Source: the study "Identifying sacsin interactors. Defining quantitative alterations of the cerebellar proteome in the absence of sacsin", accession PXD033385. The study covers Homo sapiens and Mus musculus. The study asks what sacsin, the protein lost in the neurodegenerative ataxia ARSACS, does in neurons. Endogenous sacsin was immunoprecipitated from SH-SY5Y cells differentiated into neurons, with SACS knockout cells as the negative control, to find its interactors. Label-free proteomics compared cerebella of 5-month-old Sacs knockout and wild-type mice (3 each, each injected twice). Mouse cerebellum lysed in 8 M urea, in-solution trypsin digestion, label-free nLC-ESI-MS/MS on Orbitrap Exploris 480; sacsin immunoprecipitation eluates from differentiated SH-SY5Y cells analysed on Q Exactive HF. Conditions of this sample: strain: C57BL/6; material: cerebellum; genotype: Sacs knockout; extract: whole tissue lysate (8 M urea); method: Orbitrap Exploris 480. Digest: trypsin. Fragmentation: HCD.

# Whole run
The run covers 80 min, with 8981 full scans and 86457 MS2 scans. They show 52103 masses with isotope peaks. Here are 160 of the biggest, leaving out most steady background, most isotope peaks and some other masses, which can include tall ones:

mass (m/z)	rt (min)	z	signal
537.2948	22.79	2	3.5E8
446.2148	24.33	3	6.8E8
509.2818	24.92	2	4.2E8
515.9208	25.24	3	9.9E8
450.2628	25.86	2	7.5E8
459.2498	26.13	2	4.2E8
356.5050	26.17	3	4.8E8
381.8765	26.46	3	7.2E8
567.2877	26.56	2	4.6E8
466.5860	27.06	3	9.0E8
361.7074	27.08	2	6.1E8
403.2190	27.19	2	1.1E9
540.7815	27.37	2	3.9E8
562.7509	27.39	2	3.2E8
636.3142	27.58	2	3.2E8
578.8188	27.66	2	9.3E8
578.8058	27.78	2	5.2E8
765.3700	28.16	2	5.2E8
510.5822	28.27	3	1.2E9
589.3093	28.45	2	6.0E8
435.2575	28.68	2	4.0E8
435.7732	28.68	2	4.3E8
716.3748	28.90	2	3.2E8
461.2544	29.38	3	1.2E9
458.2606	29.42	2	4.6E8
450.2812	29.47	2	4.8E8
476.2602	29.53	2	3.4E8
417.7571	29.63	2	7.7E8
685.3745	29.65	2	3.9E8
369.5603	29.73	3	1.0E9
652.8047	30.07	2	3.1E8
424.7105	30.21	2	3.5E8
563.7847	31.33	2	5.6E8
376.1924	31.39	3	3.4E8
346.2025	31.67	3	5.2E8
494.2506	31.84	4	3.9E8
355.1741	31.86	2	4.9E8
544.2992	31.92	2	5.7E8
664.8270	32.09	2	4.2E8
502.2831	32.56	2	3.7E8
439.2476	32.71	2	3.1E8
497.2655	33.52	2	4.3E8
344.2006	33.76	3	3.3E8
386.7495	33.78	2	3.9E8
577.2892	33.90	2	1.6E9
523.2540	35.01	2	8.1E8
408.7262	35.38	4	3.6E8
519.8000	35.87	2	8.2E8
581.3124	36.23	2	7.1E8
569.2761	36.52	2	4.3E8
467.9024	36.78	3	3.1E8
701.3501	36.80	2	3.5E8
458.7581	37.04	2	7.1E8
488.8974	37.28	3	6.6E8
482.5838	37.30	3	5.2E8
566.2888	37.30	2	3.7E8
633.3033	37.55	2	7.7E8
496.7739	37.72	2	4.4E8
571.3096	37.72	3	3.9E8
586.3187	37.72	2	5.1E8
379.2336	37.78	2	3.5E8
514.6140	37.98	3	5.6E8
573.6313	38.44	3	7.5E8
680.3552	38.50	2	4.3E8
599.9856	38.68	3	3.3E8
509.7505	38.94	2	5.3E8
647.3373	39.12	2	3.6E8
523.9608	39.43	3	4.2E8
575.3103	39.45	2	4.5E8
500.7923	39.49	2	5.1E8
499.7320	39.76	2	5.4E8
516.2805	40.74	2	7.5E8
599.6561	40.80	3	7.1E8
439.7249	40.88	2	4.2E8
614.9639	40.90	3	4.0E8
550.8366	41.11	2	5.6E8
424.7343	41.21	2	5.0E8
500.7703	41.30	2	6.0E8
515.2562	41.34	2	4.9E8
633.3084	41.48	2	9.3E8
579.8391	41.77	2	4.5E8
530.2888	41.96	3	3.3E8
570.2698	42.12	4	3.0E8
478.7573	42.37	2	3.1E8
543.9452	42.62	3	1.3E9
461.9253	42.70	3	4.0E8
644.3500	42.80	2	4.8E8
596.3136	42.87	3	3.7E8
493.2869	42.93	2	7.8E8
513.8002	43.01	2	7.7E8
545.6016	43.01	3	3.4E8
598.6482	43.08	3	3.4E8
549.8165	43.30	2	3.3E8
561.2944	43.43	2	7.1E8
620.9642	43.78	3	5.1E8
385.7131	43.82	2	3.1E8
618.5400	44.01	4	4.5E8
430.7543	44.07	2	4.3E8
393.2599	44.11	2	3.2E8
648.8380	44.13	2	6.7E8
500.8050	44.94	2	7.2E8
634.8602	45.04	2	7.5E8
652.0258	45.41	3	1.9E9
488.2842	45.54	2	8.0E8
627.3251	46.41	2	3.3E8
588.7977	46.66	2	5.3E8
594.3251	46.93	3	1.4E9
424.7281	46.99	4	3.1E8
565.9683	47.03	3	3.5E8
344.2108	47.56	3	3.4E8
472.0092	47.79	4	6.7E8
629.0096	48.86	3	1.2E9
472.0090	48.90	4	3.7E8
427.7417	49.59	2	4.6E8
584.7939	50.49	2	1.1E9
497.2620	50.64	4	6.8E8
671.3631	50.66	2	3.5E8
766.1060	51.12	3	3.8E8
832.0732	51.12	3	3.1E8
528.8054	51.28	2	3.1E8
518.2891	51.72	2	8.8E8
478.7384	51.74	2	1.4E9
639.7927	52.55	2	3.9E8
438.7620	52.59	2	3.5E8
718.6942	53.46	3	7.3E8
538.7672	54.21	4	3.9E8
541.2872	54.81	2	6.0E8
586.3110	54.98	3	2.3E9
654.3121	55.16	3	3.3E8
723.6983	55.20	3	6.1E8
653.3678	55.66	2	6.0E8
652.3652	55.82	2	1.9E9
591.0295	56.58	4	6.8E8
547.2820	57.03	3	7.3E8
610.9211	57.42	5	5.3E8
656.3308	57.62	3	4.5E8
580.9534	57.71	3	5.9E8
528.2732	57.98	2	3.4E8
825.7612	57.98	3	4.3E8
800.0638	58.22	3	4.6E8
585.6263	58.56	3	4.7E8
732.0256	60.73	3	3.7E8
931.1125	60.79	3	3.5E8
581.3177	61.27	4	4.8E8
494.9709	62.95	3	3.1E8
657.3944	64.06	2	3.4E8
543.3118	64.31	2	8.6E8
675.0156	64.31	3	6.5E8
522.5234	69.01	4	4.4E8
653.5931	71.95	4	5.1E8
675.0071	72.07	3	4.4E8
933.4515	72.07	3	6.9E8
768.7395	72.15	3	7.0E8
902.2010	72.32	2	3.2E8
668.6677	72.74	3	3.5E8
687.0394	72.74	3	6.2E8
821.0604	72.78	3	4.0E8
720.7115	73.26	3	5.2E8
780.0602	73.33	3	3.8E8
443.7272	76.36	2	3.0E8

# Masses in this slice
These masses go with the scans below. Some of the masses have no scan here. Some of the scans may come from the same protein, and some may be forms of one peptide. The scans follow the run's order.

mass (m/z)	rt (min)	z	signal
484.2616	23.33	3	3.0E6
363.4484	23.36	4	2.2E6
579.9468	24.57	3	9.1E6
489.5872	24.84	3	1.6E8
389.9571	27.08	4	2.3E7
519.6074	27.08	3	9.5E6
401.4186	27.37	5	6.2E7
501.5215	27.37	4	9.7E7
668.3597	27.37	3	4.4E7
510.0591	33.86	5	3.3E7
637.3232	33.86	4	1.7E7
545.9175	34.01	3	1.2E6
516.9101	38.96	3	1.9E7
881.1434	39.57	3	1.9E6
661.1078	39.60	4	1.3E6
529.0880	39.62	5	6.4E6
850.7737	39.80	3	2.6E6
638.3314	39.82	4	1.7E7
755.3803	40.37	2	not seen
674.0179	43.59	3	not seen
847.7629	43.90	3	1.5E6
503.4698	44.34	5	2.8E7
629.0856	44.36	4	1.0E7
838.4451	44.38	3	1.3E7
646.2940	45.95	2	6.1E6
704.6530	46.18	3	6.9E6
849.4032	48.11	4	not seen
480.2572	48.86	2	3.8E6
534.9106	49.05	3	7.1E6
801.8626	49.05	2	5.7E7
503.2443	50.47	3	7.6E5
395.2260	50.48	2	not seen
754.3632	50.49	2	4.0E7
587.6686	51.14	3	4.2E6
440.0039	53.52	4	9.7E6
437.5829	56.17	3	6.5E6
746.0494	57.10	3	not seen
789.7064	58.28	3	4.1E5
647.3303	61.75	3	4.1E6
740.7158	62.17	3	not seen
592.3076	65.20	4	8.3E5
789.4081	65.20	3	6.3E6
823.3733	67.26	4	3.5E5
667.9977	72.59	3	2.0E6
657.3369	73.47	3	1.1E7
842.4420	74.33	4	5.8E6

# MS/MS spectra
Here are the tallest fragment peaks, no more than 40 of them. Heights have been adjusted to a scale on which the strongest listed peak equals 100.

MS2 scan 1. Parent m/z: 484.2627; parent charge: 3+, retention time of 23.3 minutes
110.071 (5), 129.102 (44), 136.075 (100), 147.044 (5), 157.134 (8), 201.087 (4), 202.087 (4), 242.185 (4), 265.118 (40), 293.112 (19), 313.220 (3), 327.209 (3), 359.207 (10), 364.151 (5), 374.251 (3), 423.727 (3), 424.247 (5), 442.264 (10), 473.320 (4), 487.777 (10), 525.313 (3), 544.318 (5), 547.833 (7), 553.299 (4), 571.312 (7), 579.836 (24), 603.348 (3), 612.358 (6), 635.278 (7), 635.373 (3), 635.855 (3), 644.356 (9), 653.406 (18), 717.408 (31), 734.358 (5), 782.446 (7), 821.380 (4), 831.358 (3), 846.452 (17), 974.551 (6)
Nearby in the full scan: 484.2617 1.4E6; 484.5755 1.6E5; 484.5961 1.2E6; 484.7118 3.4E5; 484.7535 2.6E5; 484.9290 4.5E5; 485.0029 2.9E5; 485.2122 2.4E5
Leading candidate: YEALKEPM(ox)VARK [99%]
Peak identities:
129.102 → y1-H2O
136.075 → Y immonium
201.087 → internal-EA
242.185 → internal-LK
265.118 → a2
293.112 → b2
327.209 → y6-CH4SO 2+
359.207 → y6 2+
364.151 → b3
374.251 → y3
423.727 → y7 2+
442.264 → internal-EALK
473.320 → y4
487.777 → y8 2+
544.318 → y9 2+
547.833 → y10-CH4SO 2+
579.836 → y10 2+
612.358 → y11-CH4SO 2+
644.356 → y11 2+
653.406 → y6-CH4SO
717.408 → y6
846.452 → y7
974.551 → y8

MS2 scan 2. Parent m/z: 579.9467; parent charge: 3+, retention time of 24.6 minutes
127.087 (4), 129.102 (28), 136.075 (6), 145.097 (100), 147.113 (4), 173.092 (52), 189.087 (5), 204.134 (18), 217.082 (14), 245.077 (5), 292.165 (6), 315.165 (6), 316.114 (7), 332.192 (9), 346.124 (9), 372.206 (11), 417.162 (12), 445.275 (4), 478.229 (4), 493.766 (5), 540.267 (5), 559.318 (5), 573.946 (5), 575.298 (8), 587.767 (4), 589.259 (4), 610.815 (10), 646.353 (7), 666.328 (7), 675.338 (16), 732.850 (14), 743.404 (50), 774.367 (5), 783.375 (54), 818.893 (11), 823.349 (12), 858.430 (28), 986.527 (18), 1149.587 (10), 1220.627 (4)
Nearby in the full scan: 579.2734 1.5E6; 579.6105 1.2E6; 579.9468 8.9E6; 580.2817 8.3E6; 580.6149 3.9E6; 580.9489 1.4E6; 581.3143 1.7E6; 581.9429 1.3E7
Leading candidate: TATDEAYKDPSNLQGK [99%]
Peak identities:
129.102 → y1-H2O
136.075 → Y immonium
145.097 → a2
147.113 → y1
173.092 → b2
189.087 → internal-TD-CO
204.134 → y2
217.082 → internal-TD
245.077 → internal-DE
292.165 → internal-YK
315.165 → y3-NH3
316.114 → internal-DEA
332.192 → y3
346.124 → internal-TDE
372.206 → y7 2+
417.162 → internal-ATDE
445.275 → y4
478.229 → internal-AYKD
493.766 → y9 2+
559.318 → y5
573.946 → precursor-H2O 3+
575.298 → y10 2+
610.815 → y11 2+
646.353 → y6
666.328 → y12-H2O 2+
675.338 → y12 2+
732.850 → y13 2+
743.404 → y7
774.367 → y14-H2O 2+
783.375 → y14 2+
818.893 → y15 2+
858.430 → y8
986.527 → y9
1149.587 → y10
1220.627 → y11

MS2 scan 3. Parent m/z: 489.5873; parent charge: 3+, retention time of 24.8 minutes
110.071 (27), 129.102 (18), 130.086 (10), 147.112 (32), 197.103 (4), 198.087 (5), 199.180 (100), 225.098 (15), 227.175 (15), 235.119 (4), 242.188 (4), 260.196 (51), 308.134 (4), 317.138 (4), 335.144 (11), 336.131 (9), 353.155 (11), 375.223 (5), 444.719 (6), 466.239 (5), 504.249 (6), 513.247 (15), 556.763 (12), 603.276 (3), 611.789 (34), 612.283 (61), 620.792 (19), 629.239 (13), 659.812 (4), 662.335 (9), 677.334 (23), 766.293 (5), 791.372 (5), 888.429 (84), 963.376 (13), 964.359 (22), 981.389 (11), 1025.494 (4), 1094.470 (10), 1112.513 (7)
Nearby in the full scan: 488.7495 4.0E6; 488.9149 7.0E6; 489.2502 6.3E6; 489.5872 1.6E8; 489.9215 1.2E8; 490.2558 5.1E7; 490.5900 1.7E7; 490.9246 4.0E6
Leading candidate: LIQSHPESAEDLK [99%]
Peak identities:
110.071 → H immonium
129.102 → y1-H2O
130.086 → y1-NH3
147.112 → y1
197.103 → internal-SH-CO
199.180 → a2
225.098 → internal-SH
227.175 → b2
235.119 → internal-HP
242.188 → y2-H2O
260.196 → y2
335.144 → internal-QSH-H2O
353.155 → internal-QSH
375.223 → y3
444.719 → y8 2+
466.239 → internal-IQSH
513.247 → y9 2+
556.763 → y10 2+
611.789 → y11-H2O 2+
612.283 → y11-NH3 2+
620.792 → y11 2+
629.239 → internal-PESAED
662.335 → y6
677.334 → y12 2+
791.372 → y7
888.429 → y8
1025.494 → y9
1112.513 → y10

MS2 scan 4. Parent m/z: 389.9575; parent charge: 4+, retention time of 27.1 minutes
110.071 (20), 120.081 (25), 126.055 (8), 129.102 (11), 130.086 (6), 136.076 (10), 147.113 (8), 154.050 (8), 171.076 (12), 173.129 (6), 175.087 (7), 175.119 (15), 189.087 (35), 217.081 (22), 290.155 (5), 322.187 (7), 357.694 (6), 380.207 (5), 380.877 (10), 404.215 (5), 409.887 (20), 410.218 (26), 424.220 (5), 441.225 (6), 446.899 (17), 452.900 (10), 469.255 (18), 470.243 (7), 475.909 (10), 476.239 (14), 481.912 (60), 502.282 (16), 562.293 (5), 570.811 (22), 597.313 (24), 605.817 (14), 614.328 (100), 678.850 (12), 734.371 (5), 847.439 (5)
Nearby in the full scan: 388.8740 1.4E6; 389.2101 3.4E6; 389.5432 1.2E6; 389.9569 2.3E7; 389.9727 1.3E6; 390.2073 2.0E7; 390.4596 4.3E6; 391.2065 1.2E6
Leading candidate: LSESHRLHQFFR [99%]
Peak identities:
110.071 → H immonium
120.081 → F immonium
173.129 → a2
175.119 → y1
189.087 → internal-SE-CO
217.081 → internal-SE
322.187 → y2
380.877 → y8 3+
409.887 → y9 3+
410.218 → y9 3+ iso1
452.900 → y10 3+
469.255 → y3
481.912 → y11 3+
502.282 → y7 2+
562.293 → y8-NH3 2+
570.811 → y8 2+
597.313 → y4
605.817 → y9-NH3 2+
614.328 → y9 2+
678.850 → y10 2+
734.371 → y5

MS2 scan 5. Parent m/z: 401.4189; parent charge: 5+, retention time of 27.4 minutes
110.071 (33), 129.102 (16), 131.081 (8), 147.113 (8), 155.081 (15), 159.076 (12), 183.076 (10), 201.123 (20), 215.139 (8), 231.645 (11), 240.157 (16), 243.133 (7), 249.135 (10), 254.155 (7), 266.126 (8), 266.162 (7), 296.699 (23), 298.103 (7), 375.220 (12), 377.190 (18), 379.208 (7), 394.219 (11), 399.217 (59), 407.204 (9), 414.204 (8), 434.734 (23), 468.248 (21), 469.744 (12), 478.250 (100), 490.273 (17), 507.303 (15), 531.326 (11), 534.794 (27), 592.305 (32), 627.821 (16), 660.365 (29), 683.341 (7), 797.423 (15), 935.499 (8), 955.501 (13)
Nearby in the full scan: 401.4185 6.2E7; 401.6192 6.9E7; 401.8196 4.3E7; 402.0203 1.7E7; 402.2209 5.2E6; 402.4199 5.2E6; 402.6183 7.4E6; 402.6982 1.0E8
Leading candidate: KHQLLEADISAHEDRLK [99%]
Peak identities:
110.071 → H immonium
129.102 → y1-H2O
131.081 → internal-SA-CO
147.113 → y1
159.076 → internal-SA
201.123 → internal-IS
215.139 → internal-LE-CO
243.133 → internal-LE
249.135 → b2-NH3
254.155 → b4 2+
266.126 → internal-HQ
266.162 → b2
375.220 → b6 2+
377.190 → b3-NH3
379.208 → b10 3+
394.219 → b3
399.217 → y6 2+
434.734 → y7 2+
468.248 → b8 2+
469.744 → y8-NH3 2+
478.250 → y8 2+
490.273 → b4-NH3
507.303 → b4
531.326 → y4
534.794 → y9 2+
592.305 → y10 2+
627.821 → y11 2+
660.365 → y5
683.341 → y12-H2O 2+
797.423 → y6
935.499 → b8
955.501 → y8

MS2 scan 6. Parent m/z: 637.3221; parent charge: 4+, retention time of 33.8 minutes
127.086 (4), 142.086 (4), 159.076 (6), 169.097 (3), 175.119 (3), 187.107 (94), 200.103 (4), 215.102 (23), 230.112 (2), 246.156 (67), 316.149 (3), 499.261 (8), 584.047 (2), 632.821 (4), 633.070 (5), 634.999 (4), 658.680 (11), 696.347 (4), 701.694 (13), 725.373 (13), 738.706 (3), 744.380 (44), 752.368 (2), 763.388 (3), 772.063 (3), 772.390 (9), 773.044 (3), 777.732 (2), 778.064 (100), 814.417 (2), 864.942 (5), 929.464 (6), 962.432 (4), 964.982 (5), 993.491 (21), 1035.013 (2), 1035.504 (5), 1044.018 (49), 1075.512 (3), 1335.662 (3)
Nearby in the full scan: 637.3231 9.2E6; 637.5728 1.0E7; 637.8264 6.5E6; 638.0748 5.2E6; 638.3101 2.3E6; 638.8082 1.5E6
Leading candidate: DVTGAEALLERHQEHRTEIDAR [90%]
Peak identities:
159.076 → internal-TG
175.119 → y1
187.107 → a2
215.102 → b2
230.112 → internal-TGA
246.156 → y2
316.149 → b3
499.261 → y8 2+
632.821 → precursor-H2O 4+
633.070 → precursor-NH3 4+
634.999 → y15 3+
658.680 → y16 3+
696.347 → y11 2+
701.694 → y17 3+
725.373 → y18 3+
744.380 → y19 3+
778.064 → y20 3+

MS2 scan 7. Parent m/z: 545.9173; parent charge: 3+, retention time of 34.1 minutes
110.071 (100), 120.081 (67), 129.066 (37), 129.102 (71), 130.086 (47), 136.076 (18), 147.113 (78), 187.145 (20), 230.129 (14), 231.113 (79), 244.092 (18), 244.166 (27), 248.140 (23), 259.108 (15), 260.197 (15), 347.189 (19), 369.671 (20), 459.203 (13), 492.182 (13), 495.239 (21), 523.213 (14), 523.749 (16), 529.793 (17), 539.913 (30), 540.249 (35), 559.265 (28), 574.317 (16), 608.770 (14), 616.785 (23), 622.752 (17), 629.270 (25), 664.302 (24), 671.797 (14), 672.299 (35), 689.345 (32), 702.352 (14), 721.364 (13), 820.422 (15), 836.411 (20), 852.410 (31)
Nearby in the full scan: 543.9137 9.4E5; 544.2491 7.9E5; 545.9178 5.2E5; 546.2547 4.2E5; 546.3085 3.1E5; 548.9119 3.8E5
Leading candidate: QFQDAGH(ox)FDAENIK [70%]
Peak identities:
110.071 → H immonium
120.081 → F immonium
129.066 → internal-AG
129.102 → y1-H2O
130.086 → y1-NH3
147.113 → y1
244.092 → internal-QD
248.140 → a2
259.108 → b2-NH3
260.197 → y2
495.239 → y8 2+
523.749 → y9 2+
539.913 → precursor-H2O 3+
540.249 → precursor-H2O 3+ iso1
559.265 → y10 2+
574.317 → y5
616.785 → y11 2+
622.752 → b11-H2O 2+
629.270 → b6-H2O
671.797 → y12-H2O 2+
672.299 → y12-NH3 2+
689.345 → y6
836.411 → y7

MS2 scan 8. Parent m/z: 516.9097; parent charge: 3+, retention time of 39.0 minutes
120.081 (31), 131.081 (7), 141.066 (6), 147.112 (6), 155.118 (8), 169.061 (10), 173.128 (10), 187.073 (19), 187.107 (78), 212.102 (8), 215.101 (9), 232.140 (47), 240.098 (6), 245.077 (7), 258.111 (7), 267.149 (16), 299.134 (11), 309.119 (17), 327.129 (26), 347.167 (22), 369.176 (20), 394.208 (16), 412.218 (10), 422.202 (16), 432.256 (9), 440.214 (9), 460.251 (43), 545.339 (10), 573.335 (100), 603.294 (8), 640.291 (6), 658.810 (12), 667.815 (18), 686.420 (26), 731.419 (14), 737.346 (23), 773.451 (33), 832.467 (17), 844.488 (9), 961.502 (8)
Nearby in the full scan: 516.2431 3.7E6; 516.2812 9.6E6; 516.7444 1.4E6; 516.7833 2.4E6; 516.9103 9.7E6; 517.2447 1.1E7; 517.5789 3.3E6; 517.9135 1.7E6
Leading candidate: DVEDEETWIREK [99%]
Peak identities:
147.112 → y1
187.107 → a2
215.101 → b2
432.256 → y3
545.339 → y4
603.294 → y9 2+
658.810 → y10-H2O 2+
667.815 → y10 2+
731.419 → y5
832.467 → y6
961.502 → y7
Another precursor seems to contribute: EGASILLDGR/2 at m/z 515.78, with b2 187.073, y2 232.140, y3 347.167, y4 460.251, y5 573.335, y6 686.420, y7 773.451, y8 844.488

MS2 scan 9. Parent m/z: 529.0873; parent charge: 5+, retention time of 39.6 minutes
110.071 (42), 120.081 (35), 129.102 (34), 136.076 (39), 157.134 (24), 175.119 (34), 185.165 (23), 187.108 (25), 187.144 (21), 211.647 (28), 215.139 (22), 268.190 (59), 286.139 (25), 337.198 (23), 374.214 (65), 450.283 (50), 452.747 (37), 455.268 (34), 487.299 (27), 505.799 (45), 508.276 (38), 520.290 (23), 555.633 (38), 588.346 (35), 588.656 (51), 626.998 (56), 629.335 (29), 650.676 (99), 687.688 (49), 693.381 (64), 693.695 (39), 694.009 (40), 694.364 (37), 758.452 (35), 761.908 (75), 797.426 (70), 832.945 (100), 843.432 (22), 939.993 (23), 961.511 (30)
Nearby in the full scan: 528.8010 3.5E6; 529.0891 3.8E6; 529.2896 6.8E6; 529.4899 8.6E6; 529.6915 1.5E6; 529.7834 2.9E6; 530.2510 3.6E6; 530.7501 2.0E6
Leading candidate: KHALLEADVAAHQDRIDGITIQAR [99%]
Peak identities:
110.071 → H immonium
175.119 → y1
187.144 → internal-IT-CO
215.139 → internal-IT
286.139 → internal-ADV
337.198 → b3
374.214 → y3
450.283 → b4
487.299 → y4
508.276 → y13 3+
555.633 → y15 3+
588.346 → y5
588.656 → y16 3+
626.998 → y17 3+
650.676 → y18 3+
693.381 → y12 2+
693.695 → y19 3+
758.452 → y7
761.908 → y13 2+
797.426 → y14 2+
832.945 → y15 2+
939.993 → y17 2+

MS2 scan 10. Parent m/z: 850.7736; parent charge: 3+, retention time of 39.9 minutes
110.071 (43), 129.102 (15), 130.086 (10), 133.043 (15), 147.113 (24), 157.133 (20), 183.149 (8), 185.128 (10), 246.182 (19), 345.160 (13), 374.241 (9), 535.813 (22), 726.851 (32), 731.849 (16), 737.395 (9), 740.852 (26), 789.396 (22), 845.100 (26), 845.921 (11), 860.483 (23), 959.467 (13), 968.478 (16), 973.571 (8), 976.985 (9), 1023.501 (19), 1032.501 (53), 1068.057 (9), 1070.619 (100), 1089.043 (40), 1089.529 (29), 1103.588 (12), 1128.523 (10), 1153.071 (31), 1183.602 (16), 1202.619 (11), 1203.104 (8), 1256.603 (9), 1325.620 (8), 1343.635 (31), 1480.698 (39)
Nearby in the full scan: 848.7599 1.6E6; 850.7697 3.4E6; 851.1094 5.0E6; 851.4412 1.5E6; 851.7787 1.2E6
Leading candidate: ALC(cam)AEADRLQQSHPLSASQIQVK [99%]
Peak identities:
110.071 → H immonium
129.102 → y1-H2O
130.086 → y1-NH3
133.043 → C(cam) immonium
147.113 → y1
157.133 → a2
185.128 → b2
246.182 → y2
345.160 → b3
374.241 → y3
535.813 → y10 2+
731.849 → b13-H2O 2+
740.852 → b13 2+
845.100 → precursor-NH3 3+
845.921 → b15 2+
860.483 → y8
959.467 → b18-H2O 2+
968.478 → b18 2+
973.571 → y9
1023.501 → b19-H2O 2+
1032.501 → b19 2+
1068.057 → y19 2+
1070.619 → y10
1089.043 → b20 2+
1103.588 → y20 2+
1153.071 → b21 2+
1183.602 → y21 2+
1202.619 → b22 2+
1256.603 → b11
1325.620 → b12-H2O
1343.635 → b12
1480.698 → b13

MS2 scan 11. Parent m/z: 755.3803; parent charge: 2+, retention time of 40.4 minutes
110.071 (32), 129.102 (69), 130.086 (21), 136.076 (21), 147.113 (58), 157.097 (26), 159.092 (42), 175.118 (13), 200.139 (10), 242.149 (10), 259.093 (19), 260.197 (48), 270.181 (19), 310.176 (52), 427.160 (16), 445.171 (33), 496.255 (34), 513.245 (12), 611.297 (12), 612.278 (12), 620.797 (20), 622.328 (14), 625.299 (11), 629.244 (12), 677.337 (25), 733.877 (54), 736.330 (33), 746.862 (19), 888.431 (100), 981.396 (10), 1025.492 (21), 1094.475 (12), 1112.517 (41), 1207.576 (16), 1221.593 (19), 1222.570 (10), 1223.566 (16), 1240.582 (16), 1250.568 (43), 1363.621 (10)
Relative to scan 3, this peptide measures about 43.01 Da heavier. The peaks in common include scan 3's y1, y2, y8, y9, y9 2+, y10, y11 2+ and y12 2+. Moved by the same mass: that scan's b2 to 270.181.
Leading candidate: (carb)-LIQSHPESAEDLK [80%]
Peak identities:
110.071 → H immonium
129.102 → a1
130.086 → y1-NH3
147.113 → y1
157.097 → b1
242.149 → internal-IQ
260.197 → y2
270.181 → b2
513.245 → y9 2+
612.278 → y11-NH3 2+
620.797 → y11 2+
622.328 → b5
629.244 → internal-PESAED
677.337 → y12 2+
746.862 → precursor-NH3 2+
888.431 → y8
1025.492 → y9
1112.517 → y10
1222.570 → y11-H2O
1223.566 → y11-NH3
1240.582 → y11
1250.568 → b11

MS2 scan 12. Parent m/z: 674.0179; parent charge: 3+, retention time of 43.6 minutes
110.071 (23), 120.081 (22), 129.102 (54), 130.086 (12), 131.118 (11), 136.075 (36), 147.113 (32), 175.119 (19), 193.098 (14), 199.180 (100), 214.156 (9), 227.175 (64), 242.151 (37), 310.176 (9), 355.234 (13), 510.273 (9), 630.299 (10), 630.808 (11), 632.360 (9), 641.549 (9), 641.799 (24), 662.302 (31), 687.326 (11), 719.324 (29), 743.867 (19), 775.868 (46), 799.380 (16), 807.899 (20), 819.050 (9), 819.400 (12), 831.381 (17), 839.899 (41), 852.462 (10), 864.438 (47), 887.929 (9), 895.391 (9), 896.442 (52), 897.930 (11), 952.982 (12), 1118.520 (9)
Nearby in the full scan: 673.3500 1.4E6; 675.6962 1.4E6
Leading candidate: LLLQINPEREP(ox)GNMSYK as its M+2 isotope [50%]; LLLQINPEREPGNM(ox)SYK as its M+2 isotope [45%]
The peaks do not settle the modification site.
Peak identities for the first candidate:
129.102 → y1-H2O
130.086 → y1-NH3
136.075 → Y immonium
147.113 → y1
199.180 → a2
214.156 → internal-LQ-CO
227.175 → b2
242.151 → internal-LQ
310.176 → y2
355.234 → internal-LLQ
662.302 → y11 2+
719.324 → y12 2+
775.868 → y13 2+
831.381 → y14-NH3 2+
839.899 → y14 2+
887.929 → y15-NH3 2+
896.442 → y15 2+
952.982 → y16 2+

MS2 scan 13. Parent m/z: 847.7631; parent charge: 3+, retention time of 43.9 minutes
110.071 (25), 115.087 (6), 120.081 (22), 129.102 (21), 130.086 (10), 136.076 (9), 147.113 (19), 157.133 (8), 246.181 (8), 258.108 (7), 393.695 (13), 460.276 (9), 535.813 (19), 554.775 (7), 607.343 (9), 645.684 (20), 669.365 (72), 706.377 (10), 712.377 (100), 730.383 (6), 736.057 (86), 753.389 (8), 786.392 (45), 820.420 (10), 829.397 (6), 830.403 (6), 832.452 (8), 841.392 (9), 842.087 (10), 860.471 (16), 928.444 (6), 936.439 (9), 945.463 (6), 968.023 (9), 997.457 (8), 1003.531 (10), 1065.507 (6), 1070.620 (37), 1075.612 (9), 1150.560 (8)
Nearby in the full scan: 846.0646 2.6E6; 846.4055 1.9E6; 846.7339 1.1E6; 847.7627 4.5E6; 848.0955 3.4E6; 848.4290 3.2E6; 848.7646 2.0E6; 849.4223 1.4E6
Leading candidate: ALC(triox)AEADRLQQSHPLSASQIQVK [35%]
Peak identities:
110.071 → H immonium
129.102 → y1-H2O
130.086 → y1-NH3
147.113 → y1
157.133 → a2
246.181 → y2
535.813 → y10 2+
736.057 → y20 3+
786.392 → y21 3+
832.452 → y15 2+
841.392 → b15 2+
842.087 → precursor-NH3 3+
860.471 → y8
968.023 → y17 2+
1003.531 → y18 2+
1070.620 → y10

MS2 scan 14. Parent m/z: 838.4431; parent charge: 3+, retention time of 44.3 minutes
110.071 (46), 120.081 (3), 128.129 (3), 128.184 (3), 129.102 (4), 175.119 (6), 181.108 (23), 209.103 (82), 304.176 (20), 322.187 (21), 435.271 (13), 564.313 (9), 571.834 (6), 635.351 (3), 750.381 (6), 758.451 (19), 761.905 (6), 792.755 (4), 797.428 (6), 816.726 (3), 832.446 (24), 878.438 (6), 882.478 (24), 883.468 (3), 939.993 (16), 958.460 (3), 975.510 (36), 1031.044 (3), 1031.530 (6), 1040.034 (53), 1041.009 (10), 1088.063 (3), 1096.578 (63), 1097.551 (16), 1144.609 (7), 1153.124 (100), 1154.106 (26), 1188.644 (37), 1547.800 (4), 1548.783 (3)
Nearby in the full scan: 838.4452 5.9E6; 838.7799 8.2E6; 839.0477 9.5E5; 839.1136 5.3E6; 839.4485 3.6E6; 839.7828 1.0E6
Relative to scan 9, this peptide measures about 128.09 Da lighter. The peaks in common include scan 9's y1, y7, y13 2+, y14 2+ and y17 2+. Moved by the same mass: that scan's b3 to 209.103 (b2 here), b4 to 322.187 (b3 here).
Leading candidate: HALLEADVAAHQDRIDGITIQAR [99%]
Peak identities:
110.071 → H immonium
175.119 → y1
181.108 → a2
209.103 → b2
304.176 → b3-H2O
322.187 → b3
435.271 → b4
564.313 → b5
571.834 → y10 2+
635.351 → b6
750.381 → b7
758.451 → y7
761.905 → y13 2+
792.755 → y22 3+
797.428 → y14 2+
832.446 → precursor-H2O 3+
878.438 → b16 2+
882.478 → y16 2+
939.993 → y17 2+
975.510 → y18 2+
1040.034 → y19 2+
1088.063 → y20-NH3 2+
1096.578 → y20 2+
1144.609 → y21-NH3 2+
1153.124 → y21 2+
1188.644 → y22 2+

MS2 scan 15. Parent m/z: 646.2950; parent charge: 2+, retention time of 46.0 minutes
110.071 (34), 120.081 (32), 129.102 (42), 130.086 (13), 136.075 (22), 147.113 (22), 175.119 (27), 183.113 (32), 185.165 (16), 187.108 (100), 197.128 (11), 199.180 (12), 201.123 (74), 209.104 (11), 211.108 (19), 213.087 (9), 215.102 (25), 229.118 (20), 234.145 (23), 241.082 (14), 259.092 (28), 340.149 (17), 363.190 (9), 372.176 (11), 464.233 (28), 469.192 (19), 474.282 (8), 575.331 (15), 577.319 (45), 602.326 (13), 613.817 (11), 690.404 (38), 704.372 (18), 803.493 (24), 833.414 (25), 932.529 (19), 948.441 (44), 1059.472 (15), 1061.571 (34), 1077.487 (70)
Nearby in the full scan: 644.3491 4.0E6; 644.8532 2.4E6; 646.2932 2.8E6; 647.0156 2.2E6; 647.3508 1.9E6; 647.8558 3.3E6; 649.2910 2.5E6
Compared with scan 8, this peptide measures about 257.13 Da lighter. Recurring here: that scan's b2. Shifted by that mass: that scan's y3 to 175.119 (y1 here), y5 to 474.282 (y3 here), y6 to 575.331 (y4 here), y7 to 704.372 (y5 here).
Leading candidate: DVEDEETWIR [99%]
Peak identities:
175.119 → y1
187.108 → a2
215.102 → b2
474.282 → y3
575.331 → y4
704.372 → y5
833.414 → y6
948.441 → y7
1059.472 → y8-H2O
1077.487 → y8

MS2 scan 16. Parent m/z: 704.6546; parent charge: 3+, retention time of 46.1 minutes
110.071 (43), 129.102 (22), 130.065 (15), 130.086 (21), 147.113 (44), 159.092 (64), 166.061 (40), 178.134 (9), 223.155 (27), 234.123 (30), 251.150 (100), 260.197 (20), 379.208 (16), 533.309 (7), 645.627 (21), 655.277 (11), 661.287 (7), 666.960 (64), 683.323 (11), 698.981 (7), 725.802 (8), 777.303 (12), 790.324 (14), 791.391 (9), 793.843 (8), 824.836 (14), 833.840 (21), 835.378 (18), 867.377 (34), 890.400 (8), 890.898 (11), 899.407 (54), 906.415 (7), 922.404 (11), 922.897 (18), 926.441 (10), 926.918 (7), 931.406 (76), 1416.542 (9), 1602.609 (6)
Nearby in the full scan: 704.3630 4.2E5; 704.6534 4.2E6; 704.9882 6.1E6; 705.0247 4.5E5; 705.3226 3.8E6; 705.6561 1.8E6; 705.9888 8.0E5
Leading candidate: LHQFFRDM(ox)DDEESWIK [99%]
Peak identities:
110.071 → H immonium
129.102 → y1-H2O
130.086 → y1-NH3
147.113 → y1
159.092 → W immonium
223.155 → a2
251.150 → b2
260.197 → y2
379.208 → b3
533.309 → y4
661.287 → b10 2+
666.960 → y15 3+
683.323 → precursor-CH4SO 3+
698.981 → precursor-NH3 3+
725.802 → b11 2+
790.324 → b12 2+
791.391 → y6
793.843 → y12 2+
824.836 → b13-H2O 2+
833.840 → b13 2+
835.378 → y13-CH4SO 2+
867.377 → y13 2+
899.407 → y14-CH4SO 2+
906.415 → y7
922.404 → y14-H2O 2+
922.897 → y14-NH3 2+
931.406 → y14 2+

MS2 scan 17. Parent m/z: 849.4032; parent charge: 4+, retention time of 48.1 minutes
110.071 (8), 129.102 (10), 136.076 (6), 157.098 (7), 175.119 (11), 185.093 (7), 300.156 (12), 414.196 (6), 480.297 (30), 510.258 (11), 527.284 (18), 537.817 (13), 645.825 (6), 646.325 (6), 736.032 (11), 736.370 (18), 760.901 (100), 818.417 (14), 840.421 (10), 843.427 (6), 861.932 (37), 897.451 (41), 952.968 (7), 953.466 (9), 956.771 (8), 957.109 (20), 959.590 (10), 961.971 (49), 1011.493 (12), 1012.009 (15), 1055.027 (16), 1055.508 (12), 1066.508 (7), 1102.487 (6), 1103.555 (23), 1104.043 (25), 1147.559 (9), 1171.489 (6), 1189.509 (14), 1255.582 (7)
Leading candidate: IGELNPEDSM(ox)SPSVEASDPYADDPIRHPALR [90%]
Peak identities:
110.071 → H immonium
136.076 → Y immonium
157.098 → internal-SP-CO
175.119 → y1
185.093 → internal-SP
300.156 → b3
414.196 → internal-GELN
480.297 → y8 2+
510.258 → b5-NH3
527.284 → b5
537.817 → y9 2+
736.032 → y20 3+
736.370 → y20 3+ iso1
760.901 → y13 2+
818.417 → y14 2+
861.932 → y15 2+
897.451 → y16 2+
952.968 → y17-H2O 2+
953.466 → y17-NH3 2+
956.771 → y26 3+
957.109 → y26 3+ iso1
959.590 → y8
961.971 → y17 2+
1011.493 → y18 2+
1055.027 → y19 2+
1102.487 → b10
1103.555 → y20 2+
1171.489 → b11-H2O
1189.509 → b11
1255.582 → y23-NH3 2+

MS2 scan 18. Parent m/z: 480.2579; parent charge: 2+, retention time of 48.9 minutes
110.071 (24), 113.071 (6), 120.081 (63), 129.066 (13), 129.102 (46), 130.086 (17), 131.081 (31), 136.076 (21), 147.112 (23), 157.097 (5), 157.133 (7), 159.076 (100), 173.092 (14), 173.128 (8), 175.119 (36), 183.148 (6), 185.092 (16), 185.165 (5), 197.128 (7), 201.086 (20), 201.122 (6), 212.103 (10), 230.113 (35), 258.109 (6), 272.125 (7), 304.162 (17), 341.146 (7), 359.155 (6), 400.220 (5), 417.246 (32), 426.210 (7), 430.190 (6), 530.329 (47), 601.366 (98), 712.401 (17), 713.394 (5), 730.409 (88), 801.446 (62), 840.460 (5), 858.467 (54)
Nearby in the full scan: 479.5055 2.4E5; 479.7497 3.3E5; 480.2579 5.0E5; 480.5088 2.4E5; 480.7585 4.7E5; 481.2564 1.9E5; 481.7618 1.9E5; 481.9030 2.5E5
Leading candidate: TGAEALLER [90%]
Peak identities:
129.066 → internal-GA
131.081 → a2
159.076 → b2
173.092 → internal-AE-CO
175.119 → y1
201.086 → internal-AE
212.103 → b3-H2O
230.113 → b3
258.109 → internal-GAE
272.125 → internal-AEA
304.162 → y2
341.146 → b4-H2O
359.155 → b4
400.220 → y3-NH3
417.246 → y3
430.190 → b5
530.329 → y4
601.366 → y5
712.401 → y6-H2O
730.409 → y6
801.446 → y7
840.460 → y8-H2O
858.467 → y8

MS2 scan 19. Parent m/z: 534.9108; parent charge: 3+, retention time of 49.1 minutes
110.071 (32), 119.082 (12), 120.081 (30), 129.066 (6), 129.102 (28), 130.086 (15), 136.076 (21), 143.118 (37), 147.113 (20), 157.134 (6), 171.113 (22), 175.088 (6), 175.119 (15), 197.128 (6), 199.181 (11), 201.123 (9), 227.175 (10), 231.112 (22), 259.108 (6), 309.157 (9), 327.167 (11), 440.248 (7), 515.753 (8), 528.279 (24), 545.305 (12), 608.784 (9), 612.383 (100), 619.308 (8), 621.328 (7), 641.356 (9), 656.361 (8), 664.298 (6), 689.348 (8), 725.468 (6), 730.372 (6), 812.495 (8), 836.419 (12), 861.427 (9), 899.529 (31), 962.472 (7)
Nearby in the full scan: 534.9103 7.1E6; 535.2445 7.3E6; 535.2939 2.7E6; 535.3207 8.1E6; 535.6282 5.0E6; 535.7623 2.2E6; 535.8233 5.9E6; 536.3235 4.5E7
Leading candidate: (pyro)-QFQDAGHFDAENIK [90%]
Peak identities:
110.071 → H immonium
120.081 → F immonium
129.102 → y1-H2O
130.086 → y1-NH3
147.113 → y1
231.112 → a2
259.108 → b2
515.753 → y9 2+
608.784 → y11 2+
664.298 → y12-NH3 2+
689.348 → y6
836.419 → y7
Another precursor seems to contribute: GISSIPINLR/2 at m/z 535.32, with b2 171.113, y1 175.119, y5 612.383, y6 725.468, y7 812.495, y8 899.529

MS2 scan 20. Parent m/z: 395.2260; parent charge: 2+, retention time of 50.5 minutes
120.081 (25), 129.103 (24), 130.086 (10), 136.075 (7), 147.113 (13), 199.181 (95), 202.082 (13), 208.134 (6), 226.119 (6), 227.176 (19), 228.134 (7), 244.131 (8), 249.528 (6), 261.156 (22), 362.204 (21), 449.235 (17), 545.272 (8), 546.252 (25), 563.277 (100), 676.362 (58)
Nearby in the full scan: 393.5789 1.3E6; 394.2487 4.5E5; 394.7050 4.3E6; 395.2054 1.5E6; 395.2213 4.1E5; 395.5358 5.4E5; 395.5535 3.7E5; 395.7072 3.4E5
Leading candidate: LLNSTNK [99%]
Peak identities:
129.103 → y1-H2O
130.086 → y1-NH3
147.113 → y1
199.181 → a2
202.082 → internal-NS
227.176 → b2
228.134 → internal-LN
244.131 → y2-NH3
261.156 → y2
362.204 → y3
449.235 → y4
545.272 → y5-H2O
546.252 → y5-NH3
563.277 → y5
676.362 → y6

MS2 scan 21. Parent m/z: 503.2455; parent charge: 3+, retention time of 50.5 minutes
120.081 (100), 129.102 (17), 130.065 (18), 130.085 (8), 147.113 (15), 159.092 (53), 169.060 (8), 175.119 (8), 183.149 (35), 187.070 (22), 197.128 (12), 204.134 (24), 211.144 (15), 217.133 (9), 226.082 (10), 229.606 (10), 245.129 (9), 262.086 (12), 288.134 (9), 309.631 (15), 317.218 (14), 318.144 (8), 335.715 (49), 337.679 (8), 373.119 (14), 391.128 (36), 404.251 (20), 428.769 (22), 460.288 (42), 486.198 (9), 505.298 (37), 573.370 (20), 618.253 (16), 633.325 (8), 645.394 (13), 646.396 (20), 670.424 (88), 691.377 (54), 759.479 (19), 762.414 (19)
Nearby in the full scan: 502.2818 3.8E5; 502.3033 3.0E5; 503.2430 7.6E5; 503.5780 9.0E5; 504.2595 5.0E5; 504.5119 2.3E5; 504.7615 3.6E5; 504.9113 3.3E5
Leading candidate: C(cam)TELNQAWTSLGK [99%]
Peak identities:
129.102 → y1-H2O
130.085 → y1-NH3
147.113 → y1
159.092 → W immonium
204.134 → y2
262.086 → b2
317.218 → y3
337.679 → y6-NH3 2+
373.119 → b3-H2O
391.128 → b3
404.251 → y4
486.198 → b4-H2O
505.298 → y5
618.253 → b5
691.377 → y6
762.414 → y7

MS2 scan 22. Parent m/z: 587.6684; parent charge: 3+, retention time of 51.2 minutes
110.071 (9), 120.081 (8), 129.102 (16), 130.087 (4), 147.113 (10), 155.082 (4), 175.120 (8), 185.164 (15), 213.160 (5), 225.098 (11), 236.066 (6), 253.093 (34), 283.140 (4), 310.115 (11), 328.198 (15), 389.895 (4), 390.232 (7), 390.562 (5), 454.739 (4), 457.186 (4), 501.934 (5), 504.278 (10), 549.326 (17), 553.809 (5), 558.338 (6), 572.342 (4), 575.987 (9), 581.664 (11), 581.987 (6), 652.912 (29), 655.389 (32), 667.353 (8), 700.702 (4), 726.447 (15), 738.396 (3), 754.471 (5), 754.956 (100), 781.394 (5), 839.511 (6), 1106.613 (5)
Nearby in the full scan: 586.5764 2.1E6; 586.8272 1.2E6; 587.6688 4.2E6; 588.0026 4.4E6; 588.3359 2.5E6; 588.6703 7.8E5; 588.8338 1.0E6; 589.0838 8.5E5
Leading candidate: DHGFPVRVVVPGVVGAR [99%]
Peak identities:
110.071 → H immonium
120.081 → F immonium
155.082 → internal-PG
175.120 → y1
225.098 → a2
253.093 → b2
310.115 → b3
328.198 → y7 2+
454.739 → b8 2+
457.186 → b4
504.278 → b9 2+
549.326 → y16 3+
553.809 → b10 2+
558.338 → y6
581.664 → precursor-H2O 3+
652.912 → y13 2+
655.389 → y7
726.447 → y14 2+
754.956 → y15 2+
1106.613 → b10

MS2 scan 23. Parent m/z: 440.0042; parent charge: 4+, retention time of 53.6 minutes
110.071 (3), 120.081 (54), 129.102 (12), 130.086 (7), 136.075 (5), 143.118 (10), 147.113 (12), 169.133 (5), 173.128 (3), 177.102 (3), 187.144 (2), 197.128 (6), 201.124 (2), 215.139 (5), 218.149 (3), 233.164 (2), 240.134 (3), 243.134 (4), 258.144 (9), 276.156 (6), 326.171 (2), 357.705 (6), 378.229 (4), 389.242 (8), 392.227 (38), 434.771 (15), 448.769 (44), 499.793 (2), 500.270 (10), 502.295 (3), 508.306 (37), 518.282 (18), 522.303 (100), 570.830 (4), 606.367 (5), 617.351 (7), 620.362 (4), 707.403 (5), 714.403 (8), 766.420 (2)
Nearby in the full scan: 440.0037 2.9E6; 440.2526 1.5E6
Leading candidate: RVERLELFPVELEK [99%]
Peak identities:
120.081 → b2-NH3 2+
129.102 → y1-H2O
130.086 → y1-NH3
147.113 → y1
169.133 → internal-PV-CO
197.128 → internal-PV
215.139 → internal-LE-CO
243.134 → internal-LE
258.144 → y2-H2O
276.156 → y2
326.171 → internal-PVE
357.705 → y6 2+
389.242 → y3
392.227 → b6 2+
448.769 → b7 2+
500.270 → y4-H2O
518.282 → y4
522.303 → b8 2+
570.830 → b9 2+
617.351 → y5
620.362 → b10 2+
714.403 → y6
766.420 → b6-NH3

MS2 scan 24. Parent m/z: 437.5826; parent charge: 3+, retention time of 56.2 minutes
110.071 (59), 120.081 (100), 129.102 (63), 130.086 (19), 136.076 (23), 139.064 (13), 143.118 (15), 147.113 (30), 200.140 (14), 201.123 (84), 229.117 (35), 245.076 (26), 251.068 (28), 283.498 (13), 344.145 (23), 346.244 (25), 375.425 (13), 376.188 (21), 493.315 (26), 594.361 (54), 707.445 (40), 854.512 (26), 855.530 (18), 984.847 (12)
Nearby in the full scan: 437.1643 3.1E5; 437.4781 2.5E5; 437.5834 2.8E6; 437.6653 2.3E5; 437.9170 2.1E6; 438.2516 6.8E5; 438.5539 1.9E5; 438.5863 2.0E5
Leading candidate: VEDLFLTFAKK [99%]
Peak identities:
120.081 → F immonium
129.102 → y1-H2O
130.086 → y1-NH3
147.113 → y1
200.140 → internal-AK
201.123 → a2
229.117 → b2
245.076 → internal-ED
344.145 → b3
346.244 → y3
376.188 → internal-DLF
493.315 → y4
594.361 → y5
707.445 → y6
854.512 → y7

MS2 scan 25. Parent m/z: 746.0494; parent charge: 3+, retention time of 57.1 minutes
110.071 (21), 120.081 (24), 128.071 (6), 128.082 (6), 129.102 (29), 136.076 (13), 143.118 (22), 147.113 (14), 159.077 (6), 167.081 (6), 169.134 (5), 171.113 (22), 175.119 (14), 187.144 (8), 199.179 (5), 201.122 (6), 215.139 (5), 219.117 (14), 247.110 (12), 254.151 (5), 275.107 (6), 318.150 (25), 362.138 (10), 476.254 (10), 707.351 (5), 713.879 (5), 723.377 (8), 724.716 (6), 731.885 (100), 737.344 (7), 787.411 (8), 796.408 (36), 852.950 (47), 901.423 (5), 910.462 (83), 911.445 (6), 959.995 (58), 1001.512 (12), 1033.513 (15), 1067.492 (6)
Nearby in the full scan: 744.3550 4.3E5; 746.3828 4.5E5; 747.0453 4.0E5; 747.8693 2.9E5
Leading candidate: AVM(ox)VDLEPTVVDEVRAGTYR [90%]
Peak identities:
136.076 → Y immonium
143.118 → a2
159.077 → internal-GT
171.113 → b2
175.119 → y1
201.122 → internal-TV
219.117 → internal-VM(ox)-CO
247.110 → internal-VM(ox)
254.151 → b3-CH4SO
318.150 → b3
362.138 → internal-M(ox)VD
476.254 → y8 2+
724.716 → precursor-CH4SO 3+
731.885 → y13 2+
796.408 → y14 2+
852.950 → y15 2+
910.462 → y16 2+
959.995 → y17 2+
1001.512 → y18-CH4SO 2+
1033.513 → y18 2+

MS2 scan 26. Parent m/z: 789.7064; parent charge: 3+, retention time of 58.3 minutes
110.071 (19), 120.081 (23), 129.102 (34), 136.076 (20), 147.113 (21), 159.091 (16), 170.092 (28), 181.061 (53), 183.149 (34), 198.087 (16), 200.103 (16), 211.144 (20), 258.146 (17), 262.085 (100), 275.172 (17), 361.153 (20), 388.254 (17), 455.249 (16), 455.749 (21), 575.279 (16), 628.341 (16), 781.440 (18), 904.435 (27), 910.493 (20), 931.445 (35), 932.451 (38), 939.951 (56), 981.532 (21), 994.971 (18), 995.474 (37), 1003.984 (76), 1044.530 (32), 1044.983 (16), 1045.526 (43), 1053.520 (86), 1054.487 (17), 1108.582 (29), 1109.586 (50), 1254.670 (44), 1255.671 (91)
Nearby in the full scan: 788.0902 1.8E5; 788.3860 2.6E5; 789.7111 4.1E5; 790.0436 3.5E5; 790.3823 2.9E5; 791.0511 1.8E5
Leading candidate: NM(ox)VQAEQERDASGWFDVLQK [90%]
Peak identities:
120.081 → F immonium
129.102 → y1-H2O
147.113 → y1
159.091 → W immonium
198.087 → b2-CH4SO
200.103 → internal-QA
258.146 → y2-NH3
262.085 → b2
275.172 → y2
361.153 → b3
388.254 → y3
904.435 → y15 2+
931.445 → y16-NH3 2+
939.951 → y16 2+
994.971 → y17-H2O 2+
995.474 → y17-NH3 2+
1003.984 → y17 2+
1053.520 → y18 2+

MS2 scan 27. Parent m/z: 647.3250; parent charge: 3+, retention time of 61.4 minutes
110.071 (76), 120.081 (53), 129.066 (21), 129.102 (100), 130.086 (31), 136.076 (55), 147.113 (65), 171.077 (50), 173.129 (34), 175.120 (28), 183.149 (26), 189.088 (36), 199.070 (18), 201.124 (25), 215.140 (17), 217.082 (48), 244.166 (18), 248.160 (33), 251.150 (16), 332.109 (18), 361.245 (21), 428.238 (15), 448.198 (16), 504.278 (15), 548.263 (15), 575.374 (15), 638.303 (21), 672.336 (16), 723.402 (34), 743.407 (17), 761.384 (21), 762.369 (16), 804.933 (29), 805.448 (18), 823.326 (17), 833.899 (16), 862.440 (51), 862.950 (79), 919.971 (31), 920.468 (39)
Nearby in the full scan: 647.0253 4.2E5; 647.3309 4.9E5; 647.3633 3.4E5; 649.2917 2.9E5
Leading candidate: TDDYGRDLS(fo)SVQTLLTK [45%]; TDDYGRDLSS(fo)VQTLLTK [40%]
The peaks do not settle the modification site.
Peak identities for the first candidate:
129.102 → y1-H2O
130.086 → y1-NH3
136.076 → Y immonium
147.113 → y1
189.088 → a2
199.070 → b2-H2O
217.082 → b2
248.160 → y2
332.109 → b3
361.245 → y3
575.374 → y5
723.402 → y13 2+
804.933 → y14 2+
823.326 → b7
862.440 → y15 2+

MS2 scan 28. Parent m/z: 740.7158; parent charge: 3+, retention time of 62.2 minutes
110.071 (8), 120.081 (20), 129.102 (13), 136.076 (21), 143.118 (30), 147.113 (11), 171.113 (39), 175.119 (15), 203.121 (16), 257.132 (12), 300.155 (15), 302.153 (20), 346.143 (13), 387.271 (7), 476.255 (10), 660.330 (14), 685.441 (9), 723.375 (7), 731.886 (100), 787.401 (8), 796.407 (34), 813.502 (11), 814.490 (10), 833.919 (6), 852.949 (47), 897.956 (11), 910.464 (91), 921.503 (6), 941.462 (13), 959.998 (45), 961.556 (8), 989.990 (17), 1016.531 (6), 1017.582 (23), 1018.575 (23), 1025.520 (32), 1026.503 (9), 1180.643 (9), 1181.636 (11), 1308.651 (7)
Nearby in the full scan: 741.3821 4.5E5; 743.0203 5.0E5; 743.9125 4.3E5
Against scan 25, the neutral mass is about 16.00 Da lighter. The peaks in common include that scan's b2, y1, y8 2+, y13 2+, y14 2+, y15 2+, y16 2+ and y17 2+. Moved by the same mass, divided by the ion's charge: that scan's b3 to 302.153, y18 2+ to 1025.520.
Leading candidate: AVMVDLEPTVVDEVRAGTYR [90%]
Peak identities:
136.076 → Y immonium
143.118 → a2
171.113 → b2
175.119 → y1
302.153 → b3
346.143 → internal-MVD
476.255 → y8 2+
731.886 → y13 2+
787.401 → y14-H2O 2+
796.407 → y14 2+
852.949 → y15 2+
910.464 → y16 2+
959.998 → y17 2+
1025.520 → y18 2+

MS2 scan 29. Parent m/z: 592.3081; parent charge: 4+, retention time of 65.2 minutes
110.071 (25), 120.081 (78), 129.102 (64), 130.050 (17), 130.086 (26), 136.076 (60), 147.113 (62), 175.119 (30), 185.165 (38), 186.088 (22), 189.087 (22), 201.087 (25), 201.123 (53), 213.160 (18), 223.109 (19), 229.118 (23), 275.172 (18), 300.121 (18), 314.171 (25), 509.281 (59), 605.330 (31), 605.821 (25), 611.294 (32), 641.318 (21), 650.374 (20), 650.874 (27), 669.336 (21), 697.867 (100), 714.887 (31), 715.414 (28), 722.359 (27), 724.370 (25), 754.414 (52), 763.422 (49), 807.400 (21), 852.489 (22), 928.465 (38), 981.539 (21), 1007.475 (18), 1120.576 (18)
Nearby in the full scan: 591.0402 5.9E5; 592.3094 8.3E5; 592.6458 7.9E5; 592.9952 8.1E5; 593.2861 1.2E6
Leading candidate: EAIVTSEELGQDLEHVEVLQK [90%]
Peak identities:
110.071 → H immonium
129.102 → y1-H2O
130.086 → y1-NH3
147.113 → y1
201.087 → b2
275.172 → y2
314.171 → b3
605.330 → y10 2+
697.867 → y12 2+
754.414 → y13 2+
852.489 → y7
981.539 → y8

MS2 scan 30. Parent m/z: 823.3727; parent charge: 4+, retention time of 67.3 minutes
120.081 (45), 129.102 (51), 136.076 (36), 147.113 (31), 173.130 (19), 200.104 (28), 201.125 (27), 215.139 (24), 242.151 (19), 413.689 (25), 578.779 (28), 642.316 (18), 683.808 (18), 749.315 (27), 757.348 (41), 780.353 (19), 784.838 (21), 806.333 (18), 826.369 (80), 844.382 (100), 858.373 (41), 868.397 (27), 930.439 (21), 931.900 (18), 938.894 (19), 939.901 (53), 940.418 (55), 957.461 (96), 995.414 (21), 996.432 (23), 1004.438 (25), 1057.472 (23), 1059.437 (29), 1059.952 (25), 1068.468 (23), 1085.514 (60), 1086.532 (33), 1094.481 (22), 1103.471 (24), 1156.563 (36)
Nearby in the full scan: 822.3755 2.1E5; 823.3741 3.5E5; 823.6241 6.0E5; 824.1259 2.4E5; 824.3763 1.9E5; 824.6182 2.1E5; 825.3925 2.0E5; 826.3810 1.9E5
Leading candidate: RQDLEDSLQAQQYFADANEAESW(ox)M(ox)REK [70%]
Peak identities:
120.081 → F immonium
129.102 → y1-H2O
136.076 → Y immonium
147.113 → y1
173.130 → internal-SL-CO
200.104 → internal-QA
201.125 → internal-SL
242.151 → internal-LQ
413.689 → b7-H2O 2+
578.779 → b10 2+
642.316 → b5
749.315 → y12 2+
757.348 → b6
784.838 → y13 2+
826.369 → b7-H2O
844.382 → b7
858.373 → y14 2+
868.397 → y6
939.901 → y15 2+
957.461 → b8
995.414 → y16-NH3 2+
1059.437 → y17-NH3 2+
1068.468 → y8
1085.514 → b9
1094.481 → y18-H2O 2+
1103.471 → y18 2+
1156.563 → b10

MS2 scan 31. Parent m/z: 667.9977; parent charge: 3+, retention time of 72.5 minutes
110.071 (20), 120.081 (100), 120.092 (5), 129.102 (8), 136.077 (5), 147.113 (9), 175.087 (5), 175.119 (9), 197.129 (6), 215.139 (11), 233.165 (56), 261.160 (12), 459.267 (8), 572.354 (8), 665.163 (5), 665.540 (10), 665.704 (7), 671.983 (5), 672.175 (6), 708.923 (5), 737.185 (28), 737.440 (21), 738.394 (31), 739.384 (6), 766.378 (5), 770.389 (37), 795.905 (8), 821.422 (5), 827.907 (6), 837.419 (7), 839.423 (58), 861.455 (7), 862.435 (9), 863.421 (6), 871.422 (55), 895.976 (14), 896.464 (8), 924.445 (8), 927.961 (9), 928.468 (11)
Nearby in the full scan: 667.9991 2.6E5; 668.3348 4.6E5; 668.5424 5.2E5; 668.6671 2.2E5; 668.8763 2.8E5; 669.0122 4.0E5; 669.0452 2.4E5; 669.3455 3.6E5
Leading candidate: FLSDFRDLM(ox)SW(ox)INGIR [70%]
Peak identities:
120.081 → F immonium
175.119 → y1
233.165 → a2
261.160 → b2
459.267 → y4
572.354 → y5
738.394 → y12-CH4SO 2+
770.389 → y12 2+
795.905 → y13-CH4SO 2+
827.907 → y13 2+
839.423 → y14-CH4SO 2+
861.455 → y7
871.422 → y14 2+
927.961 → y15 2+
928.468 → y15 2+ iso1

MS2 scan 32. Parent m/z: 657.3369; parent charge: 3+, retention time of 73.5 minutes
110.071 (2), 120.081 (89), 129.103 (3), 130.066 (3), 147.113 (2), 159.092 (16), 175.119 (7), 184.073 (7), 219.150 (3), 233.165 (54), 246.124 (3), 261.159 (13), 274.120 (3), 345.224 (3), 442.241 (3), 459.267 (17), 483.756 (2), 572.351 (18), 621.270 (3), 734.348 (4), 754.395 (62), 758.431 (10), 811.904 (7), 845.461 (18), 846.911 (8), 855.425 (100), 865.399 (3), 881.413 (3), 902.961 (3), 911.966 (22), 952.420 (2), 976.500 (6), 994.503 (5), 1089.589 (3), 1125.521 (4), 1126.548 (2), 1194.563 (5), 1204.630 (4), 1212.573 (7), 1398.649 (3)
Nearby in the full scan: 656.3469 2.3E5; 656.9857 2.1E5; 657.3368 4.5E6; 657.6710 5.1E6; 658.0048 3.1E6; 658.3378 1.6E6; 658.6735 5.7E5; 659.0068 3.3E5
Leading candidate: FLSDFRDLMSWINGIR [99%]
Peak identities:
120.081 → F immonium
159.092 → W immonium
175.119 → y1
233.165 → a2
246.124 → internal-SW-CO
261.159 → b2
274.120 → internal-SW
345.224 → y3
442.241 → y4-NH3
459.267 → y4
572.351 → y5
754.395 → y12 2+
758.431 → y6
811.904 → y13 2+
845.461 → y7
846.911 → y14-NH3 2+
855.425 → y14 2+
881.413 → b7
902.961 → y15-H2O 2+
911.966 → y15 2+
976.500 → y8
994.503 → b8
1089.589 → y9
1194.563 → b10-H2O
1212.573 → b10
1398.649 → b11

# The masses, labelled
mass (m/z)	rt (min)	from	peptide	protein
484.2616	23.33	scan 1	YEALKEPM(ox)VARK	Sptan1
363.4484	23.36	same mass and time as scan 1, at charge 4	YEALKEPM(ox)VARK	Sptan1
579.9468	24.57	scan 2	TATDEAYKDPSNLQGK	Sptan1
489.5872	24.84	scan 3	LIQSHPESAEDLK	Sptan1
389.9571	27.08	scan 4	LSESHRLHQFFR	Sptan1
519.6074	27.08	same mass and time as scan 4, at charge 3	LSESHRLHQFFR	Sptan1
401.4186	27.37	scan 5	KHQLLEADISAHEDRLK	Sptan1
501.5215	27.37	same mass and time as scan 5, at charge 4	KHQLLEADISAHEDRLK	Sptan1
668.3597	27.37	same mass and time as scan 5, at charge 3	KHQLLEADISAHEDRLK	Sptan1
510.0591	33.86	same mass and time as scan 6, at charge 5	DVTGAEALLERHQEHRTEIDAR	Sptan1
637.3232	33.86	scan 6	DVTGAEALLERHQEHRTEIDAR	Sptan1
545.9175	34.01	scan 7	QFQDAGH(ox)FDAENIK (uncertain)	Sptan1, if the peptide is right
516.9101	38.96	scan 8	DVEDEETWIREK	Sptan1
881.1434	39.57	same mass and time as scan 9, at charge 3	KHALLEADVAAHQDRIDGITIQAR	Sptan1
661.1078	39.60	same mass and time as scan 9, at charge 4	KHALLEADVAAHQDRIDGITIQAR	Sptan1
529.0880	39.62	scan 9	KHALLEADVAAHQDRIDGITIQAR	Sptan1
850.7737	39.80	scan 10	ALC(cam)AEADRLQQSHPLSASQIQVK	Sptan1
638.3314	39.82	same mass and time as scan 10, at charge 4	ALC(cam)AEADRLQQSHPLSASQIQVK	Sptan1
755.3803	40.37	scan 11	(carb)-LIQSHPESAEDLK (uncertain)	Sptan1, if the peptide is right
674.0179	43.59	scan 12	LLLQINPEREP(ox)GNMSYK as its M+2 isotope (site uncertain)	Htt
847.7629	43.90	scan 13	ALC(triox)AEADRLQQSHPLSASQIQVK (only a guess)	Sptan1, if the peptide is right
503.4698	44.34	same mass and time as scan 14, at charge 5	HALLEADVAAHQDRIDGITIQAR	Sptan1
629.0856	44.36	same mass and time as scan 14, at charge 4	HALLEADVAAHQDRIDGITIQAR	Sptan1
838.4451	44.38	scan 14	HALLEADVAAHQDRIDGITIQAR	Sptan1
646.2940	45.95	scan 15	DVEDEETWIR	Sptan1
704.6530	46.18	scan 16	LHQFFRDM(ox)DDEESWIK	Sptan1
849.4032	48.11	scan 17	IGELNPEDSM(ox)SPSVEASDPYADDPIRHPALR	Suox
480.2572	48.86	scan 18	TGAEALLER	Sptan1
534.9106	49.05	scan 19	(pyro)-QFQDAGHFDAENIK	Sptan1
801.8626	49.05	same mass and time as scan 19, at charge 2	(pyro)-QFQDAGHFDAENIK	Sptan1
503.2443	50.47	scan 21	C(cam)TELNQAWTSLGK	Sptan1
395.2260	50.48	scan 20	LLNSTNK	Sptan1
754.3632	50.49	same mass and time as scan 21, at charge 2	C(cam)TELNQAWTSLGK	Sptan1
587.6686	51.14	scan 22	DHGFPVRVVVPGVVGAR	Suox
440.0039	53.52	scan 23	RVERLELFPVELEK	Ppp1r9b
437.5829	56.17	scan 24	VEDLFLTFAKK	Sptan1
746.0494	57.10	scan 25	AVM(ox)VDLEPTVVDEVRAGTYR	Tuba8
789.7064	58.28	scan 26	NM(ox)VQAEQERDASGWFDVLQK	Htt
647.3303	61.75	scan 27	TDDYGRDLS(fo)SVQTLLTK (site uncertain)	Sptan1
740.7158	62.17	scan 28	AVMVDLEPTVVDEVRAGTYR	Tuba8
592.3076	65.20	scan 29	EAIVTSEELGQDLEHVEVLQK	Sptan1
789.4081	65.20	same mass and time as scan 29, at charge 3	EAIVTSEELGQDLEHVEVLQK	Sptan1
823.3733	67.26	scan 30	RQDLEDSLQAQQYFADANEAESW(ox)M(ox)REK (uncertain)	Sptan1, if the peptide is right
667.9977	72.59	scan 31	FLSDFRDLM(ox)SW(ox)INGIR (uncertain)	Sptan1, if the peptide is right
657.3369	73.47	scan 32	FLSDFRDLMSWINGIR	Sptan1
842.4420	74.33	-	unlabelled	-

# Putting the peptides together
- Scans 1, 2, 3, 4, 5, 6, 8, 9, 10, 14, 15, 16, 18, 19, 20, 21, 24, 27, 29 and 32: 20 peptides of Spectrin alpha chain, non-erythrocytic 1 (Sptan1, P16546). These scans cover residues 169-189, 313-335, 595-610, 719-756, 766-777, 792-803, 996-1002, 1299-1311, 1314-1326, 1344-1359, 1370-1391, 1699-1715, 1760-1781, 2001-2017 and 2089-2099 of its 2472 residues. Scans 7, 11, 13, 30 and 31 may belong here too.
- Scans 12 and 26: 2 peptides of Huntingtin (Htt, P42859). These scans cover residues 1357-1376 and 2574-2590 of its 3119 residues.
- Scans 17 and 22: 2 peptides of Sulfite oxidase, mitochondrial (Suox, Q8R086). These scans cover residues 158-188 and 361-377 of its 546 residues.